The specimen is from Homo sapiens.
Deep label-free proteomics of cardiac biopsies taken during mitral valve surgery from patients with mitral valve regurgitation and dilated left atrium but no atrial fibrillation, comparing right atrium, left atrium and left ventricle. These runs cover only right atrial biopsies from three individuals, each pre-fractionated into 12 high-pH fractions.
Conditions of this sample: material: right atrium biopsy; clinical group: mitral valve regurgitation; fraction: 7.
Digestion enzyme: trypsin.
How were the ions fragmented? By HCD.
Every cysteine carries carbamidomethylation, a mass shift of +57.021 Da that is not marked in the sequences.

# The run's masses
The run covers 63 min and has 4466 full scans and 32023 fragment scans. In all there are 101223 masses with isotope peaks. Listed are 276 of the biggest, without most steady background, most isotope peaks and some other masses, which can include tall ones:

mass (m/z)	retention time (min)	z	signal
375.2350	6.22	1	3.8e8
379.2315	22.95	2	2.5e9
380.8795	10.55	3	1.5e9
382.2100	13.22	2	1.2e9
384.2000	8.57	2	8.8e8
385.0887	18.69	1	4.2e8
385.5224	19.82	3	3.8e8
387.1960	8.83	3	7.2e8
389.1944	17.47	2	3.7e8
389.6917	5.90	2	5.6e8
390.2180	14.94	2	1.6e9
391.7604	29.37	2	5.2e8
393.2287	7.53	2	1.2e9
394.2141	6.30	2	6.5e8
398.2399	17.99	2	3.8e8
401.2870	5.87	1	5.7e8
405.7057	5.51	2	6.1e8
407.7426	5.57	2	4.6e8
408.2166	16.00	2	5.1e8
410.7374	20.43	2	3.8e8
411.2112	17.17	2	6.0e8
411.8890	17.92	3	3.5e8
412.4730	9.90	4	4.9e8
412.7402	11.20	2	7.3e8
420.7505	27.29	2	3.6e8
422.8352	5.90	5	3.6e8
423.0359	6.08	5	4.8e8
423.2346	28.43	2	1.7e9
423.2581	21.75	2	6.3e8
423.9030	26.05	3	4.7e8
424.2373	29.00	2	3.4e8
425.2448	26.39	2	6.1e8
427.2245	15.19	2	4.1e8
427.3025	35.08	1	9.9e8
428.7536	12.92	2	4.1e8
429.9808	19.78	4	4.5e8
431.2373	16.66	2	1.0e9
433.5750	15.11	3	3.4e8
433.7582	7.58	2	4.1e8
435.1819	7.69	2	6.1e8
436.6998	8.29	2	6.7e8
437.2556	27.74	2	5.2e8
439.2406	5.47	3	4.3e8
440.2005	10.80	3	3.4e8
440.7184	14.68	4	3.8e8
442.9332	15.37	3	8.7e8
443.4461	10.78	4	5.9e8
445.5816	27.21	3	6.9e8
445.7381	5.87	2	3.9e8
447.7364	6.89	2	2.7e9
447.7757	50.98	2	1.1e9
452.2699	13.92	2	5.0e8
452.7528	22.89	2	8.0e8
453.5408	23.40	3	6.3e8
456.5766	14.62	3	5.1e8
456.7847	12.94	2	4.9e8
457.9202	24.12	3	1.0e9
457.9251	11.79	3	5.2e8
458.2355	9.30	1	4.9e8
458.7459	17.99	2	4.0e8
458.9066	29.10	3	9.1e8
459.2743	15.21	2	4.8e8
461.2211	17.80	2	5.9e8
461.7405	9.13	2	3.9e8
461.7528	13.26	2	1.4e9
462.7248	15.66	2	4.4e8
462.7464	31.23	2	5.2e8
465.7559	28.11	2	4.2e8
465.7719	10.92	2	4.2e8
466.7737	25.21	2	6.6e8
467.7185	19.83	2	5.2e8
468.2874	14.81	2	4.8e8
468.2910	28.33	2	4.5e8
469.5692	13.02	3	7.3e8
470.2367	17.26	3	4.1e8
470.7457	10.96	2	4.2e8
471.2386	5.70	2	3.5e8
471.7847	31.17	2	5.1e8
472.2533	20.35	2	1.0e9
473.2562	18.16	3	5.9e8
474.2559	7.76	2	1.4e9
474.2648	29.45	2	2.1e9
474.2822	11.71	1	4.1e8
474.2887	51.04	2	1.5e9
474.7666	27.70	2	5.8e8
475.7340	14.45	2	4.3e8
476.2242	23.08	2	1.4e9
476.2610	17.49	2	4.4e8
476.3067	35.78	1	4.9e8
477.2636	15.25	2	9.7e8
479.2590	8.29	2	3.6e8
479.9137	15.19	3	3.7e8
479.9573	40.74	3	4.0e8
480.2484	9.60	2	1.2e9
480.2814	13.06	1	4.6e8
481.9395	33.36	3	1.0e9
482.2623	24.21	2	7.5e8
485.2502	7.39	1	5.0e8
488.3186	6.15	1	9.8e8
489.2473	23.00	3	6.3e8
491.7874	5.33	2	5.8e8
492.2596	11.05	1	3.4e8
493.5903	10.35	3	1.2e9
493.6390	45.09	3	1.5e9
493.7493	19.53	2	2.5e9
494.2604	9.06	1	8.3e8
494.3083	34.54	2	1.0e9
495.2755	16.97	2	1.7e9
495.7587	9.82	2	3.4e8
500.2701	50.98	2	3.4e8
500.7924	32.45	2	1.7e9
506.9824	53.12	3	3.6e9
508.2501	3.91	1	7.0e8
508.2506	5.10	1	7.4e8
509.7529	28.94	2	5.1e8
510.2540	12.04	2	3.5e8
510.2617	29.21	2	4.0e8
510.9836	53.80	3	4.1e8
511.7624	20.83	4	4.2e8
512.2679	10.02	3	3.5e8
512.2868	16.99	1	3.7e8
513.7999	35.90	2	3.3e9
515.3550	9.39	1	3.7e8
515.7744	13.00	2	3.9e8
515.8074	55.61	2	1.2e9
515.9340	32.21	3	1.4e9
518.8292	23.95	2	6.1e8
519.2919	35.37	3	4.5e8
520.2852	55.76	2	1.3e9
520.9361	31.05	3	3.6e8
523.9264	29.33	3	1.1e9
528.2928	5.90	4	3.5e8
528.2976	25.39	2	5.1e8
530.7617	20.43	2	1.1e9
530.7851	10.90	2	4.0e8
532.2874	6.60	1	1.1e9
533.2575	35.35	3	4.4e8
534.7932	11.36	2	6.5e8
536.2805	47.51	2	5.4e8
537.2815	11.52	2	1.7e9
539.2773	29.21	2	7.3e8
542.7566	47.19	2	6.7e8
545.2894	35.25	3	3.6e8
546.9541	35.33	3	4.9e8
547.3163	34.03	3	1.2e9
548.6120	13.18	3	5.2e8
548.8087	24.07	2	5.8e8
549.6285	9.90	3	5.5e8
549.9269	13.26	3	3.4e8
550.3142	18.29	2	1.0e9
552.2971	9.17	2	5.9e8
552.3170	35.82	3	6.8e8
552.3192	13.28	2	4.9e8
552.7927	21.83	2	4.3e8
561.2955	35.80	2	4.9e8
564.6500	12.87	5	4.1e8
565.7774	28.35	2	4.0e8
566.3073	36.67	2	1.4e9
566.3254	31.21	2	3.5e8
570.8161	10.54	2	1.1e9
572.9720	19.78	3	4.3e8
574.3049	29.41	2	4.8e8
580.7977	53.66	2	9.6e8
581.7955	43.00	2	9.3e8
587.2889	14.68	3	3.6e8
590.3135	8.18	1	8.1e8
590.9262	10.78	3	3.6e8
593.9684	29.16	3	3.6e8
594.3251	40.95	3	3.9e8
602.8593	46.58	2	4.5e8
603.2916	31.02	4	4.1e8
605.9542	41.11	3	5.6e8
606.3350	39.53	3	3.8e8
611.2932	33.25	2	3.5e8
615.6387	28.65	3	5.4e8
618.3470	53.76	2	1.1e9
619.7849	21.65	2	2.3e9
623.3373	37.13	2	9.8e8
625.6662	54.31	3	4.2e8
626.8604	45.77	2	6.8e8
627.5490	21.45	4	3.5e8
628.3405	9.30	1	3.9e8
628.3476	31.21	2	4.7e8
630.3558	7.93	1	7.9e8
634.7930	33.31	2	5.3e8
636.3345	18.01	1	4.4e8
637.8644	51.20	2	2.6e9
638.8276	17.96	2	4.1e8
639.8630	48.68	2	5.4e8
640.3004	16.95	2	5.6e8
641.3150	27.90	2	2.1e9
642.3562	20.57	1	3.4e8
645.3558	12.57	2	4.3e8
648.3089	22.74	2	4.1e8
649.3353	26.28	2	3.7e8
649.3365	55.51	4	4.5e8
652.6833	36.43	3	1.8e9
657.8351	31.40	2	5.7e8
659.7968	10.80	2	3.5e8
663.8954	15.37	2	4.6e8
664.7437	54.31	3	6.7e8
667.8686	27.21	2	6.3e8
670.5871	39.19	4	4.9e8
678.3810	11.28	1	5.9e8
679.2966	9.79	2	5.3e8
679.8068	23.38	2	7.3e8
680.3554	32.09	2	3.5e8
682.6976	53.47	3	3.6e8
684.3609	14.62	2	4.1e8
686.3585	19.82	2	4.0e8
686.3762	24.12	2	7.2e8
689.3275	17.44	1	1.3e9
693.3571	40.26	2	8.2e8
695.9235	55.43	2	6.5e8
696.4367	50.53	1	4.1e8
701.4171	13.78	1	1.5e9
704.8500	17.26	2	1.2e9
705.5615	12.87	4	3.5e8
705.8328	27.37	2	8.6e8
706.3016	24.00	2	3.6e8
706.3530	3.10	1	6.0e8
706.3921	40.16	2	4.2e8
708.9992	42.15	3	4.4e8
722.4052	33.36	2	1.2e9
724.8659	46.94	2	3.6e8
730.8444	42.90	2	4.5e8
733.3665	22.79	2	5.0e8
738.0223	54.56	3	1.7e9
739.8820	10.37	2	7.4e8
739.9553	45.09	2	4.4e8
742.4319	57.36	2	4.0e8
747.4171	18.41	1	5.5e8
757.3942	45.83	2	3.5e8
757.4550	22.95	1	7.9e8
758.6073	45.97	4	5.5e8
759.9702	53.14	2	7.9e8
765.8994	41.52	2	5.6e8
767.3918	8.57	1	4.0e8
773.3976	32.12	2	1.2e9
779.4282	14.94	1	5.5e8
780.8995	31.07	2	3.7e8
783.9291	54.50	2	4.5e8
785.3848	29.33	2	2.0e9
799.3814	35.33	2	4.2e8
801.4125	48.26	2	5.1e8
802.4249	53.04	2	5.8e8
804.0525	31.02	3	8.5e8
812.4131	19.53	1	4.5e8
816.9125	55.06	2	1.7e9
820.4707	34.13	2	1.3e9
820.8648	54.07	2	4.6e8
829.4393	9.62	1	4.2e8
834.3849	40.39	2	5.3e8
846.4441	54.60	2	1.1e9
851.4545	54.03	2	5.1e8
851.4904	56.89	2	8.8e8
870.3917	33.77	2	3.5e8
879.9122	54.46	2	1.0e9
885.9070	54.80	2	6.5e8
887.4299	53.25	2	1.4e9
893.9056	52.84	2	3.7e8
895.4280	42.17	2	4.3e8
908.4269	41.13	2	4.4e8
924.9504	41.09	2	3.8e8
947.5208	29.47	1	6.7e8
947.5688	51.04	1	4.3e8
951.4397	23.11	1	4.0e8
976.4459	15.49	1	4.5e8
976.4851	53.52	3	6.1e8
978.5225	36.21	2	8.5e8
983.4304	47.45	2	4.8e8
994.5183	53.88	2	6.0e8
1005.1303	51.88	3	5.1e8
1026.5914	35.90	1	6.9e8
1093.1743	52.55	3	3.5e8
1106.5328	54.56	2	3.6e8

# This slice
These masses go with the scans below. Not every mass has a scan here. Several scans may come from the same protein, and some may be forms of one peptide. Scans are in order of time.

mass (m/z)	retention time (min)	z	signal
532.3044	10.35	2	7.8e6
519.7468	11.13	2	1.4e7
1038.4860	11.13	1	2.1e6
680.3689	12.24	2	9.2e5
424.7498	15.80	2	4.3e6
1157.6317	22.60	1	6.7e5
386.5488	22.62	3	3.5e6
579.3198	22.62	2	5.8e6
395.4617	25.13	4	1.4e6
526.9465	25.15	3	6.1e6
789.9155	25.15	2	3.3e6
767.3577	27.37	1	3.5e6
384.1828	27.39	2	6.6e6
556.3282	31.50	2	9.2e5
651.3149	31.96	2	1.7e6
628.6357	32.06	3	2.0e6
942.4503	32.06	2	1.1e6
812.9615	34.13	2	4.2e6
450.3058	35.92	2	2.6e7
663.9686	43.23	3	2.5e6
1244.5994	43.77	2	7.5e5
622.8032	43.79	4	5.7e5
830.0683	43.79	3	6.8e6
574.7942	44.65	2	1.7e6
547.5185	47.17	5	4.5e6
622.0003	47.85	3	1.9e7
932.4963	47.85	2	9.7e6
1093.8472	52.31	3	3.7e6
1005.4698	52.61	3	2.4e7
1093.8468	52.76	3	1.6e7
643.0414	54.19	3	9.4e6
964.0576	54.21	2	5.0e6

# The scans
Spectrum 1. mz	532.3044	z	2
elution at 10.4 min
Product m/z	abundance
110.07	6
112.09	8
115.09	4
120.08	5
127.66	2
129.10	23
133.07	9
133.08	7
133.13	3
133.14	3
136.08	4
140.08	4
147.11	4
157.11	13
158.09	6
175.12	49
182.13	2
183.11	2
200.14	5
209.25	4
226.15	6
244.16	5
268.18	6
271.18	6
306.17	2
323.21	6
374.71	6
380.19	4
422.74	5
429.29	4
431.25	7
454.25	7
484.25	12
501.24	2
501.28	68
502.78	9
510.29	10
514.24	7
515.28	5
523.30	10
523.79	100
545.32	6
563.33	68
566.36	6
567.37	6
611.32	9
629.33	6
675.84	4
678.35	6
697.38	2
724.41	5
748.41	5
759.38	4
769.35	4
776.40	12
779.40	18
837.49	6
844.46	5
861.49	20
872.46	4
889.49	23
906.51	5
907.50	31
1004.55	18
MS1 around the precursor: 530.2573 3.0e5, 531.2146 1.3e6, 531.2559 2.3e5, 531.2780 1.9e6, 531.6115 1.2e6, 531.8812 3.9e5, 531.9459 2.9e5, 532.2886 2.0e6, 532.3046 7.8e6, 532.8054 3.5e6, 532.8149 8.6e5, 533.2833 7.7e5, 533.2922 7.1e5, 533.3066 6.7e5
Identified fragments: [(175.12, "y1 +R"), (563.33, "y4 +QFL"), (678.35, "y5 +D"), (779.40, "y6 +T"), (907.50, "y7 +K"), (454.25, "y7^2"), (501.28, "b4"), (629.33, "b5 +Q"), (776.40, "b6 +F"), (889.49, "b7 +L"), (157.11, "y1-18"), (158.09, "y1-17"), (271.18, "y2-17"), (545.32, "y4-18"), (268.18, "b2-17"), (484.25, "b4-17"), (611.32, "b5-18"), (306.17, "b5-18^2"), (759.38, "b6-17"), (380.19, "b6-17^2"), (872.46, "b7-17"), (748.41, "a6"), (861.49, "a7"), (523.30, "prec-18^2"), (523.79, "prec-17^2"), (112.09, "imm R-17"), (120.08, "imm F")]
Suggested sequence: RKTDQFLR (0.99)
Source protein: Ubiquinone biosynthesis protein COQ9, mitochondrial (COQ9, O75208)

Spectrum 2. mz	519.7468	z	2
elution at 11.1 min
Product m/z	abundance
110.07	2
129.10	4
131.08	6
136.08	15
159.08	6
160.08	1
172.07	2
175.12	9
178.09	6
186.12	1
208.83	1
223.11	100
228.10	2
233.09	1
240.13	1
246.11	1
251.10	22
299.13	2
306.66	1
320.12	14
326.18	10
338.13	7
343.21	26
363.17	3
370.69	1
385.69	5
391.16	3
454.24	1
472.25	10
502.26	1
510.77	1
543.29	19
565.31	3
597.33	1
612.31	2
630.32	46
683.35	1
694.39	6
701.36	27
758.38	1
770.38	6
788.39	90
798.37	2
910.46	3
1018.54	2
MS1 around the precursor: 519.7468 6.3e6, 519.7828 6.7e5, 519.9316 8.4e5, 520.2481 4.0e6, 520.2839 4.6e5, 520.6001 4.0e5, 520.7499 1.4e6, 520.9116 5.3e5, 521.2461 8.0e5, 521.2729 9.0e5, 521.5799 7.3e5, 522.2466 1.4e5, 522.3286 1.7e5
Identified fragments: [(175.12, "y1 +R"), (343.21, "y3 +PA"), (472.25, "y4 +E"), (543.29, "y5 +A"), (630.32, "y6 +S"), (701.36, "y7 +A"), (788.39, "y8 +S"), (251.10, "b2 +SY"), (338.13, "b3 +S"), (326.18, "y3-17"), (454.24, "y4-18"), (612.31, "y6-18"), (306.66, "y6-18^2"), (683.35, "y7-18"), (770.38, "y8-18"), (385.69, "y8-18^2"), (233.09, "b2-18"), (320.12, "b3-18"), (391.16, "b4-18"), (223.11, "a2"), (131.08, "int. SA-28"), (159.08, "int. SA"), (228.10, "int. SAS-18"), (246.11, "int. SAS"), (136.08, "imm Y")]
Suggested sequence: SYSASAEPAR (0.99)
Source protein: Enoyl-[acyl-carrier-protein] reductase, mitochondrial (MECR, Q9BV79)

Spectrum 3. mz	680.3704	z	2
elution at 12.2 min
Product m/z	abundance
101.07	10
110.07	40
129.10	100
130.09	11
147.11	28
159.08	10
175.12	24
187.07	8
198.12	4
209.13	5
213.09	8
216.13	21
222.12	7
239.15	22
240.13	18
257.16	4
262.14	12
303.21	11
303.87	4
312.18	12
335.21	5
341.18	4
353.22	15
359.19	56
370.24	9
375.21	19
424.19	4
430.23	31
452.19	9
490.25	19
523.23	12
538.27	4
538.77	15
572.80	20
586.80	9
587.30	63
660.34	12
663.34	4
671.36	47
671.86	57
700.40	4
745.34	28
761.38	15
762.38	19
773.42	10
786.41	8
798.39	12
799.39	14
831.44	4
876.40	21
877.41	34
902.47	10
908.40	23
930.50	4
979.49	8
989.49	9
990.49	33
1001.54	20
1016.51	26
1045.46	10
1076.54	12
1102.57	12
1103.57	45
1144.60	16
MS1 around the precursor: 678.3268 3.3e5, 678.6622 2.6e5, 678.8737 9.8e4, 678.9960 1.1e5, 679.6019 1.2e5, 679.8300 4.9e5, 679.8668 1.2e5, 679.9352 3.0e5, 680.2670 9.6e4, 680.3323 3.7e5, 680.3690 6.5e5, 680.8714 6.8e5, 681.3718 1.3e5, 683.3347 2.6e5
Identified fragments: [(147.11, "y1 +K"), (262.14, "y2 +D"), (359.19, "y3 +P"), (430.23, "y4 +A"), (660.34, "y6 +MV"), (773.42, "y7 +I"), (902.47, "y8 +E"), (1016.51, "y9 +N"), (1144.60, "y10 +K"), (572.80, "y10^2"), (216.13, "b2 +SK"), (700.40, "b6"), (831.44, "b7 +M"), (930.50, "b8 +V"), (1001.54, "b9 +A"), (129.10, "y1-18"), (130.09, "y1-17"), (341.18, "y3-18"), (198.12, "b2-18"), (671.36, "prec-18^2"), (671.86, "prec-17^2")]
Suggested sequence: SKKNEIMVAPDK (0.99)
Source protein: Dynein light chain roadblock-type 1 (DYNLRB1, Q9NP97)

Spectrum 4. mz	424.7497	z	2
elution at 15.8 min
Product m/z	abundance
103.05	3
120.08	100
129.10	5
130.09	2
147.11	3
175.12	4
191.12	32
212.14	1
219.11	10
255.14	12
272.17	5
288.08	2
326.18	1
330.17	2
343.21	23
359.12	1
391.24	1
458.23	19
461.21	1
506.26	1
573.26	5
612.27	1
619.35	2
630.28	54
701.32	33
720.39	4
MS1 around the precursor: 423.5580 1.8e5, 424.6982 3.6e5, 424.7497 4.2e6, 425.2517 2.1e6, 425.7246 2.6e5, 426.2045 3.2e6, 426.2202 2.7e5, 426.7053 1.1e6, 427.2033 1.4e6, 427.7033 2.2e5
Identified fragments: [(147.11, "y1 +K"), (391.24, "y3 +MI"), (506.26, "y4 +D"), (619.35, "y5 +L"), (720.39, "y6 +T"), (129.10, "y1-18"), (130.09, "y1-17"), (212.14, "b2-18")]
Suggested sequence: KTLDMIK (0.90)
Source protein: Endoplasmin (HSP90B1, P14625) (or a close relative)

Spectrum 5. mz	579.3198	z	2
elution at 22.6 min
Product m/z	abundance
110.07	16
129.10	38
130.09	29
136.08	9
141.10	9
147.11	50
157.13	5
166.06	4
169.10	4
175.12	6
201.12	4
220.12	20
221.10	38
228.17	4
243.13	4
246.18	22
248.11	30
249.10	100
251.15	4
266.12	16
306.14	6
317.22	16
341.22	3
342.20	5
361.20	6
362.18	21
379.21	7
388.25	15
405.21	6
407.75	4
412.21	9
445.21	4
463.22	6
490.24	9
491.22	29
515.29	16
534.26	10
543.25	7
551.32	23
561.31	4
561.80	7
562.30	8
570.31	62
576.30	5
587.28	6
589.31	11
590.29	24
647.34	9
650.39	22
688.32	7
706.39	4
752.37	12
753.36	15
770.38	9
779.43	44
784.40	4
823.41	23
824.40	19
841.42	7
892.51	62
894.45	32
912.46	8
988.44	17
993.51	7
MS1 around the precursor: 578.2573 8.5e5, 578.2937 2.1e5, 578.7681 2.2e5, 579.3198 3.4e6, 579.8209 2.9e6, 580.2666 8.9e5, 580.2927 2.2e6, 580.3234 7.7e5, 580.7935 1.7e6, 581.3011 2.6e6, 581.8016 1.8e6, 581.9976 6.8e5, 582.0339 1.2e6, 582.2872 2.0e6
Identified fragments: [(147.11, "y1 +K"), (246.18, "y2 +V"), (317.22, "y3 +A"), (388.25, "y4 +A"), (551.32, "y5 +Y"), (650.39, "y6 +V"), (779.43, "y7 +E"), (892.51, "y8 +L"), (515.29, "y9^2 +H"), (266.12, "b2 +QH"), (379.21, "b3 +L"), (770.38, "b6 +EVY"), (841.42, "b7 +A"), (912.46, "b8 +A"), (129.10, "y1-18"), (130.09, "y1-17"), (228.17, "y2-18"), (248.11, "b2-18"), (249.10, "b2-17"), (361.20, "b3-18"), (362.18, "b3-17"), (490.24, "b4-18"), (491.22, "b4-17"), (589.31, "b5-18"), (590.29, "b5-17"), (752.37, "b6-18"), (753.36, "b6-17"), (823.41, "b7-18"), (824.40, "b7-17"), (412.21, "b7-18^2"), (894.45, "b8-18"), (993.51, "b9-18"), (570.31, "prec-18^2"), (243.13, "int. LE"), (251.15, "int. HL"), (306.14, "int. YAA"), (342.20, "int. LEV"), (405.21, "int. VYAA"), (110.07, "imm H"), (136.08, "imm Y")]
Suggested sequence: QHLEVYAAVK (0.99)
Source protein: ABC-type organic anion transporter ABCA8 (ABCA8, O94911) (or a close relative)

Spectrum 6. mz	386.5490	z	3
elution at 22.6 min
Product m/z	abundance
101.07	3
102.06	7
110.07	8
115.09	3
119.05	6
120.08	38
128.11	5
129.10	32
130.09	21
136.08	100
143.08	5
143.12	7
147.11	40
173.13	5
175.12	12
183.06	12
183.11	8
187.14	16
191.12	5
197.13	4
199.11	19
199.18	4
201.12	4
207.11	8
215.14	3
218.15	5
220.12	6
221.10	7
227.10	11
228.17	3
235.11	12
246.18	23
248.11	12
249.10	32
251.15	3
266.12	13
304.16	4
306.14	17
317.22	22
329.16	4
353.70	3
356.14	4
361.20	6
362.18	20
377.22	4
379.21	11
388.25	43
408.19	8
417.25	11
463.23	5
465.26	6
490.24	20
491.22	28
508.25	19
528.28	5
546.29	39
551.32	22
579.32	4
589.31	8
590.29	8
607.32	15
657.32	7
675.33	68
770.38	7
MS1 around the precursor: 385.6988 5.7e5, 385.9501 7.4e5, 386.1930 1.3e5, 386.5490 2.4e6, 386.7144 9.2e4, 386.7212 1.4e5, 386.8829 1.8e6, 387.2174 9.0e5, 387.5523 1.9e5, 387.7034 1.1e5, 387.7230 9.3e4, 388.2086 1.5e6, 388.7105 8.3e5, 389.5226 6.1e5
Same neutral mass as scan 5, at another charge and at about the same time. Shared peaks include scan 5's b2, b3, b6, y1, y2, y3, y4 and y5.
Identified fragments: [(147.11, "y1 +K"), (246.18, "y2 +V"), (317.22, "y3 +A"), (388.25, "y4 +A"), (551.32, "y5 +Y"), (266.12, "b2 +QH"), (379.21, "b3 +L"), (508.25, "b4 +E"), (607.32, "b5 +V"), (304.16, "b5^2"), (770.38, "b6 +Y"), (129.10, "y1-18"), (130.09, "y1-17"), (228.17, "y2-18"), (248.11, "b2-18"), (249.10, "b2-17"), (361.20, "b3-18"), (362.18, "b3-17"), (490.24, "b4-18"), (491.22, "b4-17"), (589.31, "b5-18"), (590.29, "b5-17"), (101.07, "a1"), (579.32, "a5"), (115.09, "int. AA-28"), (143.08, "int. AA"), (207.11, "int. YA-28"), (235.11, "int. YA"), (251.15, "int. HL"), (306.14, "int. YAA"), (102.06, "imm E"), (110.07, "imm H"), (136.08, "imm Y")]
Suggested sequence: QHLEVYAAVK (0.99)
Source protein: ABC-type organic anion transporter ABCA8 (ABCA8, O94911) (or a close relative)

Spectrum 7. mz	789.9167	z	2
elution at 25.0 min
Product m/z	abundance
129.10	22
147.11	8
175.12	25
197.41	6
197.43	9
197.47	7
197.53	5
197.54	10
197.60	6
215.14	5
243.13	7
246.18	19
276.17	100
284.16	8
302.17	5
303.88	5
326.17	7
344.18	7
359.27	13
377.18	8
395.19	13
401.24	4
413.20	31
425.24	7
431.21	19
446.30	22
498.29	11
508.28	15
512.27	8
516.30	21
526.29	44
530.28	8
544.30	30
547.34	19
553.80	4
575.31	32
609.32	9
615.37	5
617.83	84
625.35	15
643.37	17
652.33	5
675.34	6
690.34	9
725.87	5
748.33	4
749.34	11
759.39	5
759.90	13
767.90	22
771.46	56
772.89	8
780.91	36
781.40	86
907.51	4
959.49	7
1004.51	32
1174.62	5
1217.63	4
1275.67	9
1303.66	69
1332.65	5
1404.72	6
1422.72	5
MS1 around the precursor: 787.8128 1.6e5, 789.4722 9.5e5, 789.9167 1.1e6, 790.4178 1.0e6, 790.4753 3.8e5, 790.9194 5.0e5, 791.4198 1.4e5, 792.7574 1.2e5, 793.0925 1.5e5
Identified fragments: [(175.12, "y1 +R"), (276.17, "y2 +T"), (575.31, "y5 +AVE"), (690.34, "y6 +D"), (553.80, "y9^2 +FLR"), (617.83, "y10^2 +Q"), (675.34, "y11^2 +D"), (725.87, "y12^2 +T"), (1004.51, "b8"), (1174.62, "b10 +AV"), (1303.66, "b11 +E"), (652.33, "b11^2"), (1404.72, "b12 +T"), (1217.63, "y10-17"), (609.32, "y10-17^2"), (1332.65, "y11-17"), (1275.67, "a11"), (780.91, "prec-18^2"), (781.40, "prec-17^2")]
Suggested sequence: KTDQFLRDAVETR (0.99)
Source protein: Ubiquinone biosynthesis protein COQ9, mitochondrial (COQ9, O75208)

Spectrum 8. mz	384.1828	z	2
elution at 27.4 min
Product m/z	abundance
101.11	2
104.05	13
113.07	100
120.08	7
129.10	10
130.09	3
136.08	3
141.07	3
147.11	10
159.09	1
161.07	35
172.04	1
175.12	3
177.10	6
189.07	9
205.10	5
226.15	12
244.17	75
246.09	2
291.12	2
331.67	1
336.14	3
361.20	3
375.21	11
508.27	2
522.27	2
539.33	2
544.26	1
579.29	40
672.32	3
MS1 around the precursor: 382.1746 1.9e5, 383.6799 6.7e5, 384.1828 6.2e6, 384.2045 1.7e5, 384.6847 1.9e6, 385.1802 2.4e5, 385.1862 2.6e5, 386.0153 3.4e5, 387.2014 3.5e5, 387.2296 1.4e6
Identified fragments: [(147.11, "y1 +K"), (244.17, "y2 +P"), (375.21, "y3 +M"), (522.27, "y4 +F"), (579.29, "y5 +G"), (189.07, "b2 +GM"), (246.09, "b3 +G"), (129.10, "y1-18"), (130.09, "y1-17"), (226.15, "y2-18"), (161.07, "a2"), (177.10, "int. GF-28"), (205.10, "int. GF"), (336.14, "int. MGF"), (101.11, "imm K"), (104.05, "imm M"), (120.08, "imm F")]
Suggested sequence: GMGFMPK (0.99)
Source protein: Coronin-6 (CORO6, Q6QEF8)

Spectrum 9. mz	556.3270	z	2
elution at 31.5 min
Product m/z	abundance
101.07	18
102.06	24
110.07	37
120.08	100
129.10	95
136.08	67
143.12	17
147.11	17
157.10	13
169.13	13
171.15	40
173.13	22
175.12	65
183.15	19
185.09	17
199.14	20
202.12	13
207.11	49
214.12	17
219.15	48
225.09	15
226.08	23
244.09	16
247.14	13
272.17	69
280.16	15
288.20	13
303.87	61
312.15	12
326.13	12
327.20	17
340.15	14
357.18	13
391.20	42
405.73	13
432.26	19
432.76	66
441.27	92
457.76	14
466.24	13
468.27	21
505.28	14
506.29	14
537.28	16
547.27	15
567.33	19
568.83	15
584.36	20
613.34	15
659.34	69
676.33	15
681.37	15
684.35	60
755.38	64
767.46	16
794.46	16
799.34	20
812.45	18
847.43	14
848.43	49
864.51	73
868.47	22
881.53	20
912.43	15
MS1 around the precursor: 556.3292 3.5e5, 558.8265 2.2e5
Identified fragments: no ion series assigned
Suggested sequence: no confident match

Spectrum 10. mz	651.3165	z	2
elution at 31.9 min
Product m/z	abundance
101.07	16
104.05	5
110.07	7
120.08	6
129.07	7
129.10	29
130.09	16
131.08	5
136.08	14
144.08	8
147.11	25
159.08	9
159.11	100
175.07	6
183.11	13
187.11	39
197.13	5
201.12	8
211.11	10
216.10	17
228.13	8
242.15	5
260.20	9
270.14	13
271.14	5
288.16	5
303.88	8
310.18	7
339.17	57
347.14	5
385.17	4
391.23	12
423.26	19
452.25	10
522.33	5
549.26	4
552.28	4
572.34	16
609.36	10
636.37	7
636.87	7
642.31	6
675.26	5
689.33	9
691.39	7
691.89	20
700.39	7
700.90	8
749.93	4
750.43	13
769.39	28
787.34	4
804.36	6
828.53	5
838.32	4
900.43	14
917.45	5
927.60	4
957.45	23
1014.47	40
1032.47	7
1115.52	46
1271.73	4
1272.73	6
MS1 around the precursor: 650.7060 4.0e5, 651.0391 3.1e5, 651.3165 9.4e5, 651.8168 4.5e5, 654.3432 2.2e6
Identified fragments: [(147.11, "y1 +K"), (260.20, "y2 +L"), (423.26, "y3 +Y"), (522.33, "y4 +V"), (609.36, "y5 +S"), (769.39, "y6 +C"), (900.43, "y7 +M"), (957.45, "y8 +G"), (1014.47, "y9 +G"), (1115.52, "y10 +T"), (187.11, "b2 +SV"), (288.16, "b3 +T"), (129.10, "y1-18"), (130.09, "y1-17"), (549.26, "y10-18^2"), (270.14, "b3-18"), (675.26, "b7-18"), (159.11, "a2"), (642.31, "prec-18^2"), (131.08, "int. TG-28"), (159.08, "int. TG"), (183.11, "int. VT-18"), (201.12, "int. VT"), (216.10, "int. TGG"), (347.14, "int. CSV"), (104.05, "imm M"), (136.08, "imm Y")]
Suggested sequence: SVTGGMCSVYLK (0.99)
Source protein: Transcription elongation factor SPT5 (SUPT5H, O00267)

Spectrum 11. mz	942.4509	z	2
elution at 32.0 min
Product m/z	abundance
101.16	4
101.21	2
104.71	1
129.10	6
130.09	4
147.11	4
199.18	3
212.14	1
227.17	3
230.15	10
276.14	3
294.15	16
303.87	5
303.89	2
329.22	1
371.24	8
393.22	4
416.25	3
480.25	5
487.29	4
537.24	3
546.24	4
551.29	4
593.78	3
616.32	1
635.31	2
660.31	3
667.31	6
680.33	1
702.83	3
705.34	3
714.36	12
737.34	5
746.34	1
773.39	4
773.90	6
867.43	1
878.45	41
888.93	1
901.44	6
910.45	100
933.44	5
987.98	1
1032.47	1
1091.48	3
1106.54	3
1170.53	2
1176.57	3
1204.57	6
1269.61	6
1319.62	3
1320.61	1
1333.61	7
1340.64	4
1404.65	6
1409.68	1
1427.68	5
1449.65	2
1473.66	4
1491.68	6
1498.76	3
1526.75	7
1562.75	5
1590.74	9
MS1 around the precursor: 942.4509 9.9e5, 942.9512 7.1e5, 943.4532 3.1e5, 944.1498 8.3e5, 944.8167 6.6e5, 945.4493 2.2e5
Identified fragments: [(147.11, "y1 +K"), (294.15, "y2 +M(+15.99)"), (393.22, "y3 +V"), (480.25, "y4 +S"), (551.29, "y5 +A"), (680.33, "y6 +E"), (1170.53, "y10"), (371.24, "b3 +TIR"), (714.36, "b6 +PMD"), (1091.48, "b9 +M(+15.99)ET"), (546.24, "b9^2"), (1204.57, "b10 +I"), (1333.61, "b11 +E"), (667.31, "b11^2"), (1404.65, "b12 +A"), (702.83, "b12^2"), (1491.68, "b13 +S"), (746.34, "b13^2"), (1590.74, "b14 +V"), (129.10, "y1-18"), (130.09, "y1-17"), (230.15, "y2-64"), (276.14, "y2-18"), (329.22, "y3-64"), (416.25, "y4-64"), (487.29, "y5-64"), (616.32, "y6-64"), (1106.54, "y10-64"), (1449.65, "y13-64"), (537.24, "b9-18^2"), (593.78, "b10-18^2"), (1269.61, "b11-64"), (1427.68, "b13-64"), (1473.66, "b13-18"), (737.34, "b13-18^2"), (1526.75, "b14-64"), (1176.57, "a10"), (1562.75, "a14"), (910.45, "prec-64^2"), (933.44, "prec-18^2")]
Suggested sequence: TIRPMDM(+15.99)ETIEASVM(+15.99)K (0.99)
Source protein: Pyruvate dehydrogenase E1 component subunit beta, mitochondrial (PDHB, P11177)

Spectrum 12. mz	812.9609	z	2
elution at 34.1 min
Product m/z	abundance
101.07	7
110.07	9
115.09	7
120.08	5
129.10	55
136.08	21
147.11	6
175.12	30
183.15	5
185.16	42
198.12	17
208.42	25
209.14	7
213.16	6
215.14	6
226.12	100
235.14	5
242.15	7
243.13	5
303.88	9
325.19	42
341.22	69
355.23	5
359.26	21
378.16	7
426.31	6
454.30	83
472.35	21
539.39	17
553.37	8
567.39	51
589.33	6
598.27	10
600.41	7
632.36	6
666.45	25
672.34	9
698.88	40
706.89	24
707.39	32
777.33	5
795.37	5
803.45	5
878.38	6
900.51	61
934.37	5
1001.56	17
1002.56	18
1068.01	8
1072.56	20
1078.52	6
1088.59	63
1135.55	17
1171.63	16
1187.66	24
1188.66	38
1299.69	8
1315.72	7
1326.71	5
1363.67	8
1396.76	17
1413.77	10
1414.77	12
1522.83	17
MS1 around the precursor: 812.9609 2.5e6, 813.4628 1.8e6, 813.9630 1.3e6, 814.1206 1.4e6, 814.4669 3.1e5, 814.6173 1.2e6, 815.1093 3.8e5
Identified fragments: no ion series assigned
Suggested sequence: not identified

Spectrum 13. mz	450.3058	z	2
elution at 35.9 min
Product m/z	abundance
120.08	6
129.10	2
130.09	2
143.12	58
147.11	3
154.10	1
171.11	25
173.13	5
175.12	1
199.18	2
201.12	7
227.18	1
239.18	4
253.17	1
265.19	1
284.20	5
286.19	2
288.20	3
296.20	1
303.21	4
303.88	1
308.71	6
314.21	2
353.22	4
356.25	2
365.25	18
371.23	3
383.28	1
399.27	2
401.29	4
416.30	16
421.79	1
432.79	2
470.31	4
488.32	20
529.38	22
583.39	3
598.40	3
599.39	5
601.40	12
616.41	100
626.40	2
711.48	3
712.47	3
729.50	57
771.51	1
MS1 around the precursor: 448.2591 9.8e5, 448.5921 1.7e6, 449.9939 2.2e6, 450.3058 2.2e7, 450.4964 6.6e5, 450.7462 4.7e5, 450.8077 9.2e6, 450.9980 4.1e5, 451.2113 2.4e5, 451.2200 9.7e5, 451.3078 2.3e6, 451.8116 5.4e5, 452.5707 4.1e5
Identified fragments: [(147.11, "y1 +K"), (303.21, "y2 +R"), (416.30, "y3 +L"), (529.38, "y4 +I"), (265.19, "y4^2"), (616.41, "y5 +S"), (308.71, "y5^2"), (729.50, "y6 +L"), (365.25, "y6^2"), (421.79, "y7^2 +L"), (171.11, "b2 +GL"), (284.20, "b3 +L"), (371.23, "b4 +S"), (129.10, "y1-18"), (130.09, "y1-17"), (286.19, "y2-17"), (399.27, "y3-17"), (598.40, "y5-18"), (599.39, "y5-17"), (711.48, "y6-18"), (712.47, "y6-17"), (356.25, "y6-18^2"), (353.22, "b4-18"), (143.12, "a2"), (173.13, "int. LS-28"), (199.18, "int. LL-28"), (201.12, "int. LS"), (227.18, "int. LL"), (296.20, "int. LLS-18"), (314.21, "int. LLS"), (383.28, "int. ILR"), (470.31, "int. SILR")]
Suggested sequence: GLLSILRK (0.99)
Source protein: ADP-ribosylation factor-like protein 3 (ARL3, P36405)

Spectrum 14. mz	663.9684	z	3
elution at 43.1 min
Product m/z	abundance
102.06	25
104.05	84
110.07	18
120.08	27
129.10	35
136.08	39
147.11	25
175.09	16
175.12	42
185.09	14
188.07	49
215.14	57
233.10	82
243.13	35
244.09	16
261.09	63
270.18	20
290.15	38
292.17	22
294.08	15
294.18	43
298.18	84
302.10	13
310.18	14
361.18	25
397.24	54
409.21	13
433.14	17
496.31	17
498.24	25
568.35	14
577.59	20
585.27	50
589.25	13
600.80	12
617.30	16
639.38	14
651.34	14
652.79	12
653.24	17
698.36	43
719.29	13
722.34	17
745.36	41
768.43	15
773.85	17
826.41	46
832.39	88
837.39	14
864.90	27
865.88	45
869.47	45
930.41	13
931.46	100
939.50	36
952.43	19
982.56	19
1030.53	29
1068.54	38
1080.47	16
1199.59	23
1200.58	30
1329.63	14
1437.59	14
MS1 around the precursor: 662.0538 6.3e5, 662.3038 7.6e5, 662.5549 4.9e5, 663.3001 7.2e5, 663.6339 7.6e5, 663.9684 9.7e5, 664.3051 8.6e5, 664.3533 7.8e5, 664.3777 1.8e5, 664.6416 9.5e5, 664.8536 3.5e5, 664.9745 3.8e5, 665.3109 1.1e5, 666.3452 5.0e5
Identified fragments: [(175.12, "y1 +R"), (1200.58, "y10"), (600.80, "y10^2"), (1329.63, "y11 +E"), (722.34, "y12^2 +N"), (864.90, "y15^2 +GDL"), (261.09, "b2 +ME"), (433.14, "b4 +GD"), (233.10, "a2"), (302.10, "int. EGD"), (102.06, "imm E"), (104.05, "imm M"), (110.07, "imm H")]
Suggested sequence: MEGDLNEM(+15.99)EIQLGHSNR selected as M+1 (0.65)
Source protein: Myosin-13 (MYH13, Q9UKX3), if the peptide is right

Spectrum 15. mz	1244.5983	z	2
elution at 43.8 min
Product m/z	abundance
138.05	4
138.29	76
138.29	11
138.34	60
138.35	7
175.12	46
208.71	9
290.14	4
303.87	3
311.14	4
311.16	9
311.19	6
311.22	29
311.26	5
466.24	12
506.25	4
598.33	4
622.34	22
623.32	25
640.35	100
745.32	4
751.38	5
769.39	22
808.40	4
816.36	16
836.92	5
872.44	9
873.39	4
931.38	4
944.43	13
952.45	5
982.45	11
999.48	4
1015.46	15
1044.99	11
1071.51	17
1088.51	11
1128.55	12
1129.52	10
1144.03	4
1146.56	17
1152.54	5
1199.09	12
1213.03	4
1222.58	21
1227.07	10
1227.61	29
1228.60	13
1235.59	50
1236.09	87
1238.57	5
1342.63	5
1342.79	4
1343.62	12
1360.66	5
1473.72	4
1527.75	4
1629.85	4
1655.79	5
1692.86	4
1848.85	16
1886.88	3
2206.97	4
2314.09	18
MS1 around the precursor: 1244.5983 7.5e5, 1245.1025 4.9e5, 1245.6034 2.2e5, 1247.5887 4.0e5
Identified fragments: [(175.12, "y1 +R"), (290.14, "y2 +D"), (640.35, "y5 +PPR"), (769.39, "y6 +E"), (999.48, "y8 +TE"), (1146.56, "y9 +F"), (1360.66, "y11 +DV"), (1473.72, "y12 +L"), (808.40, "y14^2 +AA"), (836.92, "y15^2 +G"), (872.44, "y16^2 +A"), (952.45, "y17^2 +C"), (1044.99, "y19^2 +GQ"), (1088.51, "y20^2 +S"), (1152.54, "y21^2 +Q"), (745.32, "b7"), (816.36, "b8 +A"), (873.39, "b9 +G"), (944.43, "b10 +A"), (1015.46, "b11 +A"), (1128.55, "b12 +L"), (1342.63, "b14 +DV"), (1848.85, "b18"), (2314.09, "b22"), (622.34, "y5-18"), (623.32, "y5-17"), (751.38, "y6-18"), (982.45, "y8-17"), (1129.52, "y9-17"), (1227.61, "y10-18"), (1228.60, "y10-17"), (1343.62, "y11-17"), (1527.75, "y13-17"), (1655.79, "y15-17"), (1886.88, "y17-17"), (1144.03, "y21-17^2"), (1235.59, "prec-18^2"), (1236.09, "prec-17^2"), (466.24, "int. PPRD")]
Suggested sequence: ALQSGQCAGAALDVFTEEPPRDR (0.99)
Source protein: D-3-phosphoglycerate dehydrogenase (PHGDH, O43175)

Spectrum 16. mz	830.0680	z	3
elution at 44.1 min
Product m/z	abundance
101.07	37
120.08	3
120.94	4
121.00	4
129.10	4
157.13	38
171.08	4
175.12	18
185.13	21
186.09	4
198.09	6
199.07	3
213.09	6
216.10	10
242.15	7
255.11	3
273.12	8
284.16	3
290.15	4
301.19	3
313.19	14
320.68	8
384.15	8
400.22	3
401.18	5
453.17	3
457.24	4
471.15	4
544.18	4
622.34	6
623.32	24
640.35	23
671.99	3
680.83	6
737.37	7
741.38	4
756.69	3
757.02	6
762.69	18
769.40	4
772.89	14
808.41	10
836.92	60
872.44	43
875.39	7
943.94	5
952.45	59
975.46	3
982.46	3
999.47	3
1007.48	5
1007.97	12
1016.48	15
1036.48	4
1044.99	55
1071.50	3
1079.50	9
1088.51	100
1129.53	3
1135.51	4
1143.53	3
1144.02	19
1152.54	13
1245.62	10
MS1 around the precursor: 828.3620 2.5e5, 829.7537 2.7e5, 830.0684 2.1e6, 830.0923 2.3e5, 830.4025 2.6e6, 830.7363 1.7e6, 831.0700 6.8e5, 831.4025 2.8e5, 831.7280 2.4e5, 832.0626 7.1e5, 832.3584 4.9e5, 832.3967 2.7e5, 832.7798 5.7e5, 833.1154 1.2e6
The same neutral mass as scan 15, at another charge and at about the same time. The peaks in common include that scan's y6, y14^2, y15^2, y16^2, y17^2, y19^2, y20^2 and y21^2.
Identified fragments: [(175.12, "y1 +R"), (290.15, "y2 +D"), (640.35, "y5 +PPR"), (320.68, "y5^2"), (769.40, "y6 +E"), (1245.62, "y10"), (623.32, "y10^2"), (680.83, "y11^2 +D"), (737.37, "y12^2 +L"), (772.89, "y13^2 +A"), (808.41, "y14^2 +A"), (836.92, "y15^2 +G"), (872.44, "y16^2 +A"), (952.45, "y17^2 +C"), (1016.48, "y18^2 +Q"), (1044.99, "y19^2 +G"), (1088.51, "y20^2 +S"), (1152.54, "y21^2 +Q"), (185.13, "b2 +AL"), (313.19, "b3 +Q"), (400.22, "b4 +S"), (457.24, "b5 +G"), (273.12, "y2-17"), (622.34, "y5-18"), (982.46, "y8-17"), (1129.53, "y9-17"), (943.94, "y17-17^2"), (1007.48, "y18-18^2"), (1007.97, "y18-17^2"), (1036.48, "y19-17^2"), (1079.50, "y20-18^2"), (1143.53, "y21-18^2"), (1144.02, "y21-17^2"), (157.13, "a2"), (186.09, "int. GQ"), (198.09, "int. QS-18"), (216.10, "int. QS"), (242.15, "int. LQ"), (401.18, "int. QSGQ"), (101.07, "imm Q"), (120.08, "imm F")]
Suggested sequence: ALQSGQCAGAALDVFTEEPPRDR (0.99)
Source protein: D-3-phosphoglycerate dehydrogenase (PHGDH, O43175)

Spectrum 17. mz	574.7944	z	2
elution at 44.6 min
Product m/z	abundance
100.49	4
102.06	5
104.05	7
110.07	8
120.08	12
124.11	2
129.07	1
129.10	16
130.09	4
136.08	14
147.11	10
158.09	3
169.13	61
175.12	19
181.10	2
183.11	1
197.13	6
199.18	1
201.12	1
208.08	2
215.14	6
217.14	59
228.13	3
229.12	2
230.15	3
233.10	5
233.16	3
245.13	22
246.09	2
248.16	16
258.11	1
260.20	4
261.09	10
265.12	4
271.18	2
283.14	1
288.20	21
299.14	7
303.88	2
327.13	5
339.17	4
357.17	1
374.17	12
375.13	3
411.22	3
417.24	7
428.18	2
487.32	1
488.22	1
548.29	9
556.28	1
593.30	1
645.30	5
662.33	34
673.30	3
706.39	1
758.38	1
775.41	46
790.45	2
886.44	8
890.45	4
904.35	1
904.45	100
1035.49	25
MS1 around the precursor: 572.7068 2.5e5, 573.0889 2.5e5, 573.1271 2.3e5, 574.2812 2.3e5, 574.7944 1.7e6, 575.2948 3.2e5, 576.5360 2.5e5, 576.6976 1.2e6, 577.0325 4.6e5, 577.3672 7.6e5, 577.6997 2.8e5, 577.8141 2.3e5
Identified fragments: [(175.12, "y1 +R"), (288.20, "y2 +I"), (417.24, "y3 +E"), (548.29, "y4 +M"), (662.33, "y5 +N"), (775.41, "y6 +L"), (904.45, "y7 +E"), (1035.49, "y8 +M"), (245.13, "b2 +LM"), (374.17, "b3 +E"), (158.09, "y1-17"), (271.18, "y2-17"), (645.30, "y5-17"), (758.38, "y6-17"), (886.44, "y7-18"), (217.14, "a2"), (228.13, "int. LN"), (233.10, "int. ME-28"), (246.09, "int. NM"), (261.09, "int. ME"), (339.17, "int. ELN-18"), (357.17, "int. ELN"), (375.13, "int. NME"), (488.22, "int. MELN"), (102.06, "imm E"), (104.05, "imm M")]
Suggested sequence: LMELNMEIR (0.99)
Source protein: Protein furry homolog (FRY, Q5TBA9)

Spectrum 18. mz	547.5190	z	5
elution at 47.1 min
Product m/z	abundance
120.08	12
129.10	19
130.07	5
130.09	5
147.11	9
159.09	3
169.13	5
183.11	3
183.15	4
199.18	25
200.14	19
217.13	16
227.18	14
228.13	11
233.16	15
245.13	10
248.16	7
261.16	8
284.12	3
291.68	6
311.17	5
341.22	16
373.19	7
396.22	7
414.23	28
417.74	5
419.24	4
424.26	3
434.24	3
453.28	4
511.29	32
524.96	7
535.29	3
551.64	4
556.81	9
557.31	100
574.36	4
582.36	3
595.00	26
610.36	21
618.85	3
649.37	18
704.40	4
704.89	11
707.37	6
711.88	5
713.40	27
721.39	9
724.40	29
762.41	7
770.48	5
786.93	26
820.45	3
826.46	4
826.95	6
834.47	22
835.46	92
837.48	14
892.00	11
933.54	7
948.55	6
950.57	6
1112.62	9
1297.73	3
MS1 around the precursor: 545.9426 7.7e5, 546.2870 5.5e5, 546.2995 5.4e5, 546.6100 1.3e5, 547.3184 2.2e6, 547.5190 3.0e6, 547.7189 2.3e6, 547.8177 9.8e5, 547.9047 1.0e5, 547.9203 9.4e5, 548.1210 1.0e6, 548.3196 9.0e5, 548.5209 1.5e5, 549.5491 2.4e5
Identified fragments: no ion series assigned
Suggested sequence: not identified

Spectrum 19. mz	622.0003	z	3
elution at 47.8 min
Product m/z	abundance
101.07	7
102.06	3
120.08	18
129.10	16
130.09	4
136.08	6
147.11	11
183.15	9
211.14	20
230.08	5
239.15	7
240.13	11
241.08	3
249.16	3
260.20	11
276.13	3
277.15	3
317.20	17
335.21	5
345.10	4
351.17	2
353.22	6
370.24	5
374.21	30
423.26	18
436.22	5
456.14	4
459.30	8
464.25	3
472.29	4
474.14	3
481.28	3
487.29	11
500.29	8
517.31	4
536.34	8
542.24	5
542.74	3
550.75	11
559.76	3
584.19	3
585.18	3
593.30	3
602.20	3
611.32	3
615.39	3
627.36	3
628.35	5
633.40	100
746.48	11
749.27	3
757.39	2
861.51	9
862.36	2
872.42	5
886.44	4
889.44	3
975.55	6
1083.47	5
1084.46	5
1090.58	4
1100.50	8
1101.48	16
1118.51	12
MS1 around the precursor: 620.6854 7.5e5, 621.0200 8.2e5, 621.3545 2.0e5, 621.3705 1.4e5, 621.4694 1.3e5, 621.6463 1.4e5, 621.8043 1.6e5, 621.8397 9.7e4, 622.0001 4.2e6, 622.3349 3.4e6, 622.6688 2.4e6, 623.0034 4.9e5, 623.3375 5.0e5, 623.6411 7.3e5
Identified fragments: [(147.11, "y1 +K"), (260.20, "y2 +L"), (423.26, "y3 +Y"), (536.34, "y4 +L"), (633.40, "y5 +P"), (317.20, "y5^2"), (746.48, "y6 +I"), (861.51, "y7 +D"), (975.55, "y8 +N"), (1090.58, "y9 +D"), (370.24, "b3 +QKL"), (517.31, "b4 +F"), (889.44, "b7 +QED"), (1118.51, "b9 +ND"), (559.76, "b9^2"), (129.10, "y1-18"), (130.09, "y1-17"), (239.15, "b2-18"), (240.13, "b2-17"), (120.08, "b2-18^2"), (353.22, "b3-17"), (500.29, "b4-17"), (627.36, "b5-18"), (628.35, "b5-17"), (757.39, "b6-17"), (872.42, "b7-17"), (436.22, "b7-18^2"), (1100.50, "b9-18"), (1101.48, "b9-17"), (550.75, "b9-18^2"), (101.07, "a1"), (183.15, "int. IP-28"), (211.14, "int. IP"), (230.08, "int. DN"), (249.16, "int. LY-28"), (276.13, "int. FQ"), (277.15, "int. LY"), (345.10, "int. DND"), (374.21, "int. PLY"), (474.14, "int. EDND"), (487.29, "int. IPLY"), (102.06, "imm E"), (136.08, "imm Y")]
Suggested sequence: QKLFQEDNDIPLYLK (0.99)
Source protein: Cytochrome c oxidase subunit 7A1, mitochondrial (COX7A1, P24310)

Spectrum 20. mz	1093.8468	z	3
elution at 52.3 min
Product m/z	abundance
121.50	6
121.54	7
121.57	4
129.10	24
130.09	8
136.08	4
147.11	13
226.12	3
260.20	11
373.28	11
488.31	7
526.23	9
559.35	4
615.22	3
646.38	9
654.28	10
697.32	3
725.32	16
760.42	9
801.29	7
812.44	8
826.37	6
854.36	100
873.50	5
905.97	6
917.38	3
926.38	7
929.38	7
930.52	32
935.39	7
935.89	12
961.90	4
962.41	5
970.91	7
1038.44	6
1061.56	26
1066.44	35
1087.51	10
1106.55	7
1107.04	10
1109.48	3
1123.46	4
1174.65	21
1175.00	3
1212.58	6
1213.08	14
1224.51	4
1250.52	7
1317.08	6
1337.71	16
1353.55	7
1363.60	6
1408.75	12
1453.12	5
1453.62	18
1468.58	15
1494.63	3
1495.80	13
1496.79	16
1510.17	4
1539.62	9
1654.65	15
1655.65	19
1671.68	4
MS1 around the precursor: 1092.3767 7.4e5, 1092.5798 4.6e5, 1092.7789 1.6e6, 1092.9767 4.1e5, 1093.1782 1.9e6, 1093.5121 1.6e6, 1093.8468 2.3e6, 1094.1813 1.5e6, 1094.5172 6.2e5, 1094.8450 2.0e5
Identified fragments: [(147.11, "y1 +K"), (260.20, "y2 +L"), (526.23, "b4"), (654.28, "b5 +Q"), (725.32, "b6 +A"), (854.36, "b7 +E"), (1066.44, "b9 +PD"), (1123.46, "b10 +G"), (1224.51, "b11 +T"), (1353.55, "b12 +E"), (129.10, "y1-18"), (130.09, "y1-17"), (697.32, "a6"), (826.37, "a7"), (1038.44, "a9"), (136.08, "imm Y")]
Suggested sequence: (-17.03)-QREEQAEPDGTEVADKAGYLM(+15.99)GLNSAEMLK (0.75) / (-17.03)-QREEQAEPDGTEVADKAGYLMGLNSAEM(+15.99)LK (0.10)
Same sequence; the site is what is uncertain.
Source protein: Myosin-13 (MYH13, Q9UKX3)

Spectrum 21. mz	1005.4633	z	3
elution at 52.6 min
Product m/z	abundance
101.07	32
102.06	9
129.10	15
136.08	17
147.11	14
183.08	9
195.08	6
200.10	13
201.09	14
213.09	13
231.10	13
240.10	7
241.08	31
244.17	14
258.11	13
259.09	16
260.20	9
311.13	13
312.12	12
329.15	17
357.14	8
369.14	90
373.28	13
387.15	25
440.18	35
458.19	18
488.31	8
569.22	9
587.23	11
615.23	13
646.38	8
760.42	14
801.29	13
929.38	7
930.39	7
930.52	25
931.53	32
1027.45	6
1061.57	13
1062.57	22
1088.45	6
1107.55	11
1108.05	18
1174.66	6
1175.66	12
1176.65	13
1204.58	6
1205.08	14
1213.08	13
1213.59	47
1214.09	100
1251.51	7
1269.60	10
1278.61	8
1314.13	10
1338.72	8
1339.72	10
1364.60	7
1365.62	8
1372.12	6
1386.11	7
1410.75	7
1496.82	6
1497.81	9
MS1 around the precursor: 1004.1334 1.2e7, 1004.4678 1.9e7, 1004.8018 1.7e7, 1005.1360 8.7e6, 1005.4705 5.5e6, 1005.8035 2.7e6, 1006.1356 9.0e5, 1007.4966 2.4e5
Identified fragments: [(147.11, "y1 +K"), (260.20, "y2 +L"), (259.09, "b2 +EE"), (387.15, "b3 +Q"), (458.19, "b4 +A"), (587.23, "b5 +E"), (129.10, "y1-18"), (1205.08, "y23-18^2"), (241.08, "b2-18"), (369.14, "b3-18"), (440.18, "b4-18"), (569.22, "b5-18"), (102.06, "a1"), (231.10, "a2"), (183.08, "int. AE-18"), (200.10, "int. QA"), (201.09, "int. AE"), (213.09, "int. PD"), (240.10, "int. EQ-18"), (258.11, "int. EQ"), (311.13, "int. EQA-18"), (329.15, "int. EQA"), (101.07, "imm Q"), (136.08, "imm Y")]
Suggested sequence: EEQAEPDGTEVADKAGYLM(+15.99)GLN(+0.98)SAEMLK selected as M+1 (0.80) / EEQAEPDGTEVADKAGYLM(+15.99)GLNSAEMLK selected as M+2 (0.05)
Either deamidation, or the instrument picked a heavier isotope.
Source protein: Myosin-13 (MYH13, Q9UKX3)

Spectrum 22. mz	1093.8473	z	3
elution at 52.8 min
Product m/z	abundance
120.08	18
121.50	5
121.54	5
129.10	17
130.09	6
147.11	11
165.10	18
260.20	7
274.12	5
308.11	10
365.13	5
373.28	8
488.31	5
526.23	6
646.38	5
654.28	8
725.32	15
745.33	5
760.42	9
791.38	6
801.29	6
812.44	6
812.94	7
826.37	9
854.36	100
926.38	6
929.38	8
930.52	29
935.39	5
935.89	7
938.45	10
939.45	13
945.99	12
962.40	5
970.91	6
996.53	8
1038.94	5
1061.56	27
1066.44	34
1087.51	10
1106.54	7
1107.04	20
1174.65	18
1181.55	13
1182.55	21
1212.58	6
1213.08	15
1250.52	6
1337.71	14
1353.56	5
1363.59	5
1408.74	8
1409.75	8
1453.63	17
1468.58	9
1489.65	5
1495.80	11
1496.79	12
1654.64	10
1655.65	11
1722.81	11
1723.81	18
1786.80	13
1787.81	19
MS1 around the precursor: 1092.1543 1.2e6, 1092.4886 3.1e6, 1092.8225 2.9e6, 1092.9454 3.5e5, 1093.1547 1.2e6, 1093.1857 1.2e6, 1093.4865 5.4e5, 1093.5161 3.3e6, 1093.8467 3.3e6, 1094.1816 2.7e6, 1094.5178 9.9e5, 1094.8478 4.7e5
Identified fragments: [(147.11, "y1 +K"), (260.20, "y2 +L"), (526.23, "b4"), (654.28, "b5 +Q"), (725.32, "b6 +A"), (854.36, "b7 +E"), (1066.44, "b9 +PD"), (1353.56, "b12 +GTE"), (129.10, "y1-18"), (130.09, "y1-17"), (826.37, "a7")]
Suggested sequence: Q(-17.03)REEQAEPDGTEVADKAGYLM(+15.99)GLNSAEMLK (0.20) / QREEQ(-17.03)AEPDGTEVADKAGYLM(+15.99)GLNSAEMLK (0.10) / Q(-17.03)REEQAEPDGTEVADKAGYLMGLNSAEM(+15.99)LK (0.05)
Same sequence; the site is what is uncertain.
Source protein: Myosin-13 (MYH13, Q9UKX3), if the peptide is right

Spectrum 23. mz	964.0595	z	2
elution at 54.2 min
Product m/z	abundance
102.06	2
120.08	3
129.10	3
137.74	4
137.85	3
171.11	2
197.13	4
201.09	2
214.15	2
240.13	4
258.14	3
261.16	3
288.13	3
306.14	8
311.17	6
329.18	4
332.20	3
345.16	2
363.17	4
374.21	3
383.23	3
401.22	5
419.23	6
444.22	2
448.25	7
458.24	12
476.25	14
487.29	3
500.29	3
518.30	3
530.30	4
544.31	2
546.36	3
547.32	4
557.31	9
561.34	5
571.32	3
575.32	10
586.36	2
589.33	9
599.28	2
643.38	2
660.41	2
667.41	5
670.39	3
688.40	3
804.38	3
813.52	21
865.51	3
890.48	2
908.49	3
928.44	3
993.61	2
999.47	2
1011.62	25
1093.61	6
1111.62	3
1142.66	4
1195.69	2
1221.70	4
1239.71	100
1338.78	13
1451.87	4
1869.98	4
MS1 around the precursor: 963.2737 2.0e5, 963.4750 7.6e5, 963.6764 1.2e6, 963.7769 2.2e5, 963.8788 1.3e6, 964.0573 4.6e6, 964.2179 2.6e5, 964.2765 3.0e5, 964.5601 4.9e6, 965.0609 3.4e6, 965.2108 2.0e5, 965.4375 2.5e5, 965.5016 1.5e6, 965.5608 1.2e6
Identified fragments: [(546.36, "y5"), (813.52, "y8 +PGL"), (1011.62, "y10 +PT"), (1142.66, "y11 +M"), (1239.71, "y12 +P"), (1338.78, "y13 +V"), (1451.87, "y14 +L"), (171.11, "b2 +GI"), (258.14, "b3 +S"), (329.18, "b4 +A"), (476.25, "b5 +F"), (589.33, "b6 +L"), (688.40, "b7 +V"), (129.10, "y1-18"), (993.61, "y10-18"), (1221.70, "y12-18"), (240.13, "b3-18"), (311.17, "b4-18"), (458.24, "b5-18"), (571.32, "b6-18"), (670.39, "b7-18"), (448.25, "a5"), (561.34, "a6"), (660.41, "a7"), (197.13, "int. VP"), (261.16, "int. FL"), (288.13, "int. SAF-18"), (306.14, "int. SAF"), (332.20, "int. AFL"), (419.23, "int. ISAF"), (120.08, "imm F")]
Suggested sequence: GISAFLVPMPTPGLTLGKK (0.99)
Source protein: Short-chain specific acyl-CoA dehydrogenase, mitochondrial (ACADS, P16219)

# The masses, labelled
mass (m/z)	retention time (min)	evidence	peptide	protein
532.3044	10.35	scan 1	RKTDQFLR	COQ9
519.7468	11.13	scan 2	SYSASAEPAR	MECR
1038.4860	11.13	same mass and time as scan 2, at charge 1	SYSASAEPAR	MECR
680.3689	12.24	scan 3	SKKNEIMVAPDK	DYNLRB1
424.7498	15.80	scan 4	KTLDMIK	HSP90B1 (or a close relative)
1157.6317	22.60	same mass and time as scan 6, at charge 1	QHLEVYAAVK	ABCA8 (or a close relative)
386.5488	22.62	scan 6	QHLEVYAAVK	ABCA8 (or a close relative)
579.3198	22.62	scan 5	QHLEVYAAVK	ABCA8 (or a close relative)
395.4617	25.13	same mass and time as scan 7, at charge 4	KTDQFLRDAVETR	COQ9
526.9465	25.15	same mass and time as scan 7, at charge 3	KTDQFLRDAVETR	COQ9
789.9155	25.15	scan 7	KTDQFLRDAVETR	COQ9
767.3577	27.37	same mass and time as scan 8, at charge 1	GMGFMPK	CORO6
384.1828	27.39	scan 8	GMGFMPK	CORO6
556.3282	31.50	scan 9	not assigned	-
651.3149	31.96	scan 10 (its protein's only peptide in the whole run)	SVTGGMCSVYLK	SUPT5H (rests on one peptide)
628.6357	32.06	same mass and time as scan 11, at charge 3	TIRPMDM(+15.99)ETIEASVM(+15.99)K	PDHB
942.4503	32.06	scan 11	TIRPMDM(+15.99)ETIEASVM(+15.99)K	PDHB
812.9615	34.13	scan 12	not assigned	-
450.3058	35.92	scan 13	GLLSILRK	ARL3
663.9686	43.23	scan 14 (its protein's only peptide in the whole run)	MEGDLNEM(+15.99)EIQLGHSNR selected as M+1 (uncertain)	MYH13, if the peptide is right (rests on one peptide)
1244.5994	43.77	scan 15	ALQSGQCAGAALDVFTEEPPRDR	PHGDH
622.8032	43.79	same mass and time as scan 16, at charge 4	ALQSGQCAGAALDVFTEEPPRDR	PHGDH
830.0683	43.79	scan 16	ALQSGQCAGAALDVFTEEPPRDR	PHGDH
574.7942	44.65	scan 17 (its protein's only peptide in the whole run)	LMELNMEIR	FRY (rests on one peptide)
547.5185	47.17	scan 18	not assigned	-
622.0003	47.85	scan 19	QKLFQEDNDIPLYLK	COX7A1
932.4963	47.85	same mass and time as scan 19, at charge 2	QKLFQEDNDIPLYLK	COX7A1
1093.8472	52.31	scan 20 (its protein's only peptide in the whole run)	(-17.03)-QREEQAEPDGTEVADKAGYLM(+15.99)GLNSAEMLK (site uncertain)	MYH13 (rests on one peptide)
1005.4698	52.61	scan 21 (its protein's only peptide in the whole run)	EEQAEPDGTEVADKAGYLM(+15.99)GLN(+0.98)SAEMLK selected as M+1 (uncertain)	MYH13 (rests on one peptide)
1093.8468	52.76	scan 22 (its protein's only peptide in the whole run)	Q(-17.03)REEQAEPDGTEVADKAGYLM(+15.99)GLNSAEMLK (only a guess)	MYH13, if the peptide is right (rests on one peptide)
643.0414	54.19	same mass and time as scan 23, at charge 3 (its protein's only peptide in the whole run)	GISAFLVPMPTPGLTLGKK	ACADS (rests on one peptide)
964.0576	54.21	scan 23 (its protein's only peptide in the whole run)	GISAFLVPMPTPGLTLGKK	ACADS (rests on one peptide)

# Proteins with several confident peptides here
- Scans 1 and 7: 2 peptides of Ubiquinone biosynthesis protein COQ9, mitochondrial (COQ9, O75208). These scans cover residues 176-189 of its 318 residues.
- Scans 20 and 21: 2 peptides of Myosin-13 (MYH13, Q9UKX3). These scans cover residues 370-399 of its 1938 residues. Scans 14 and 22 may belong here too.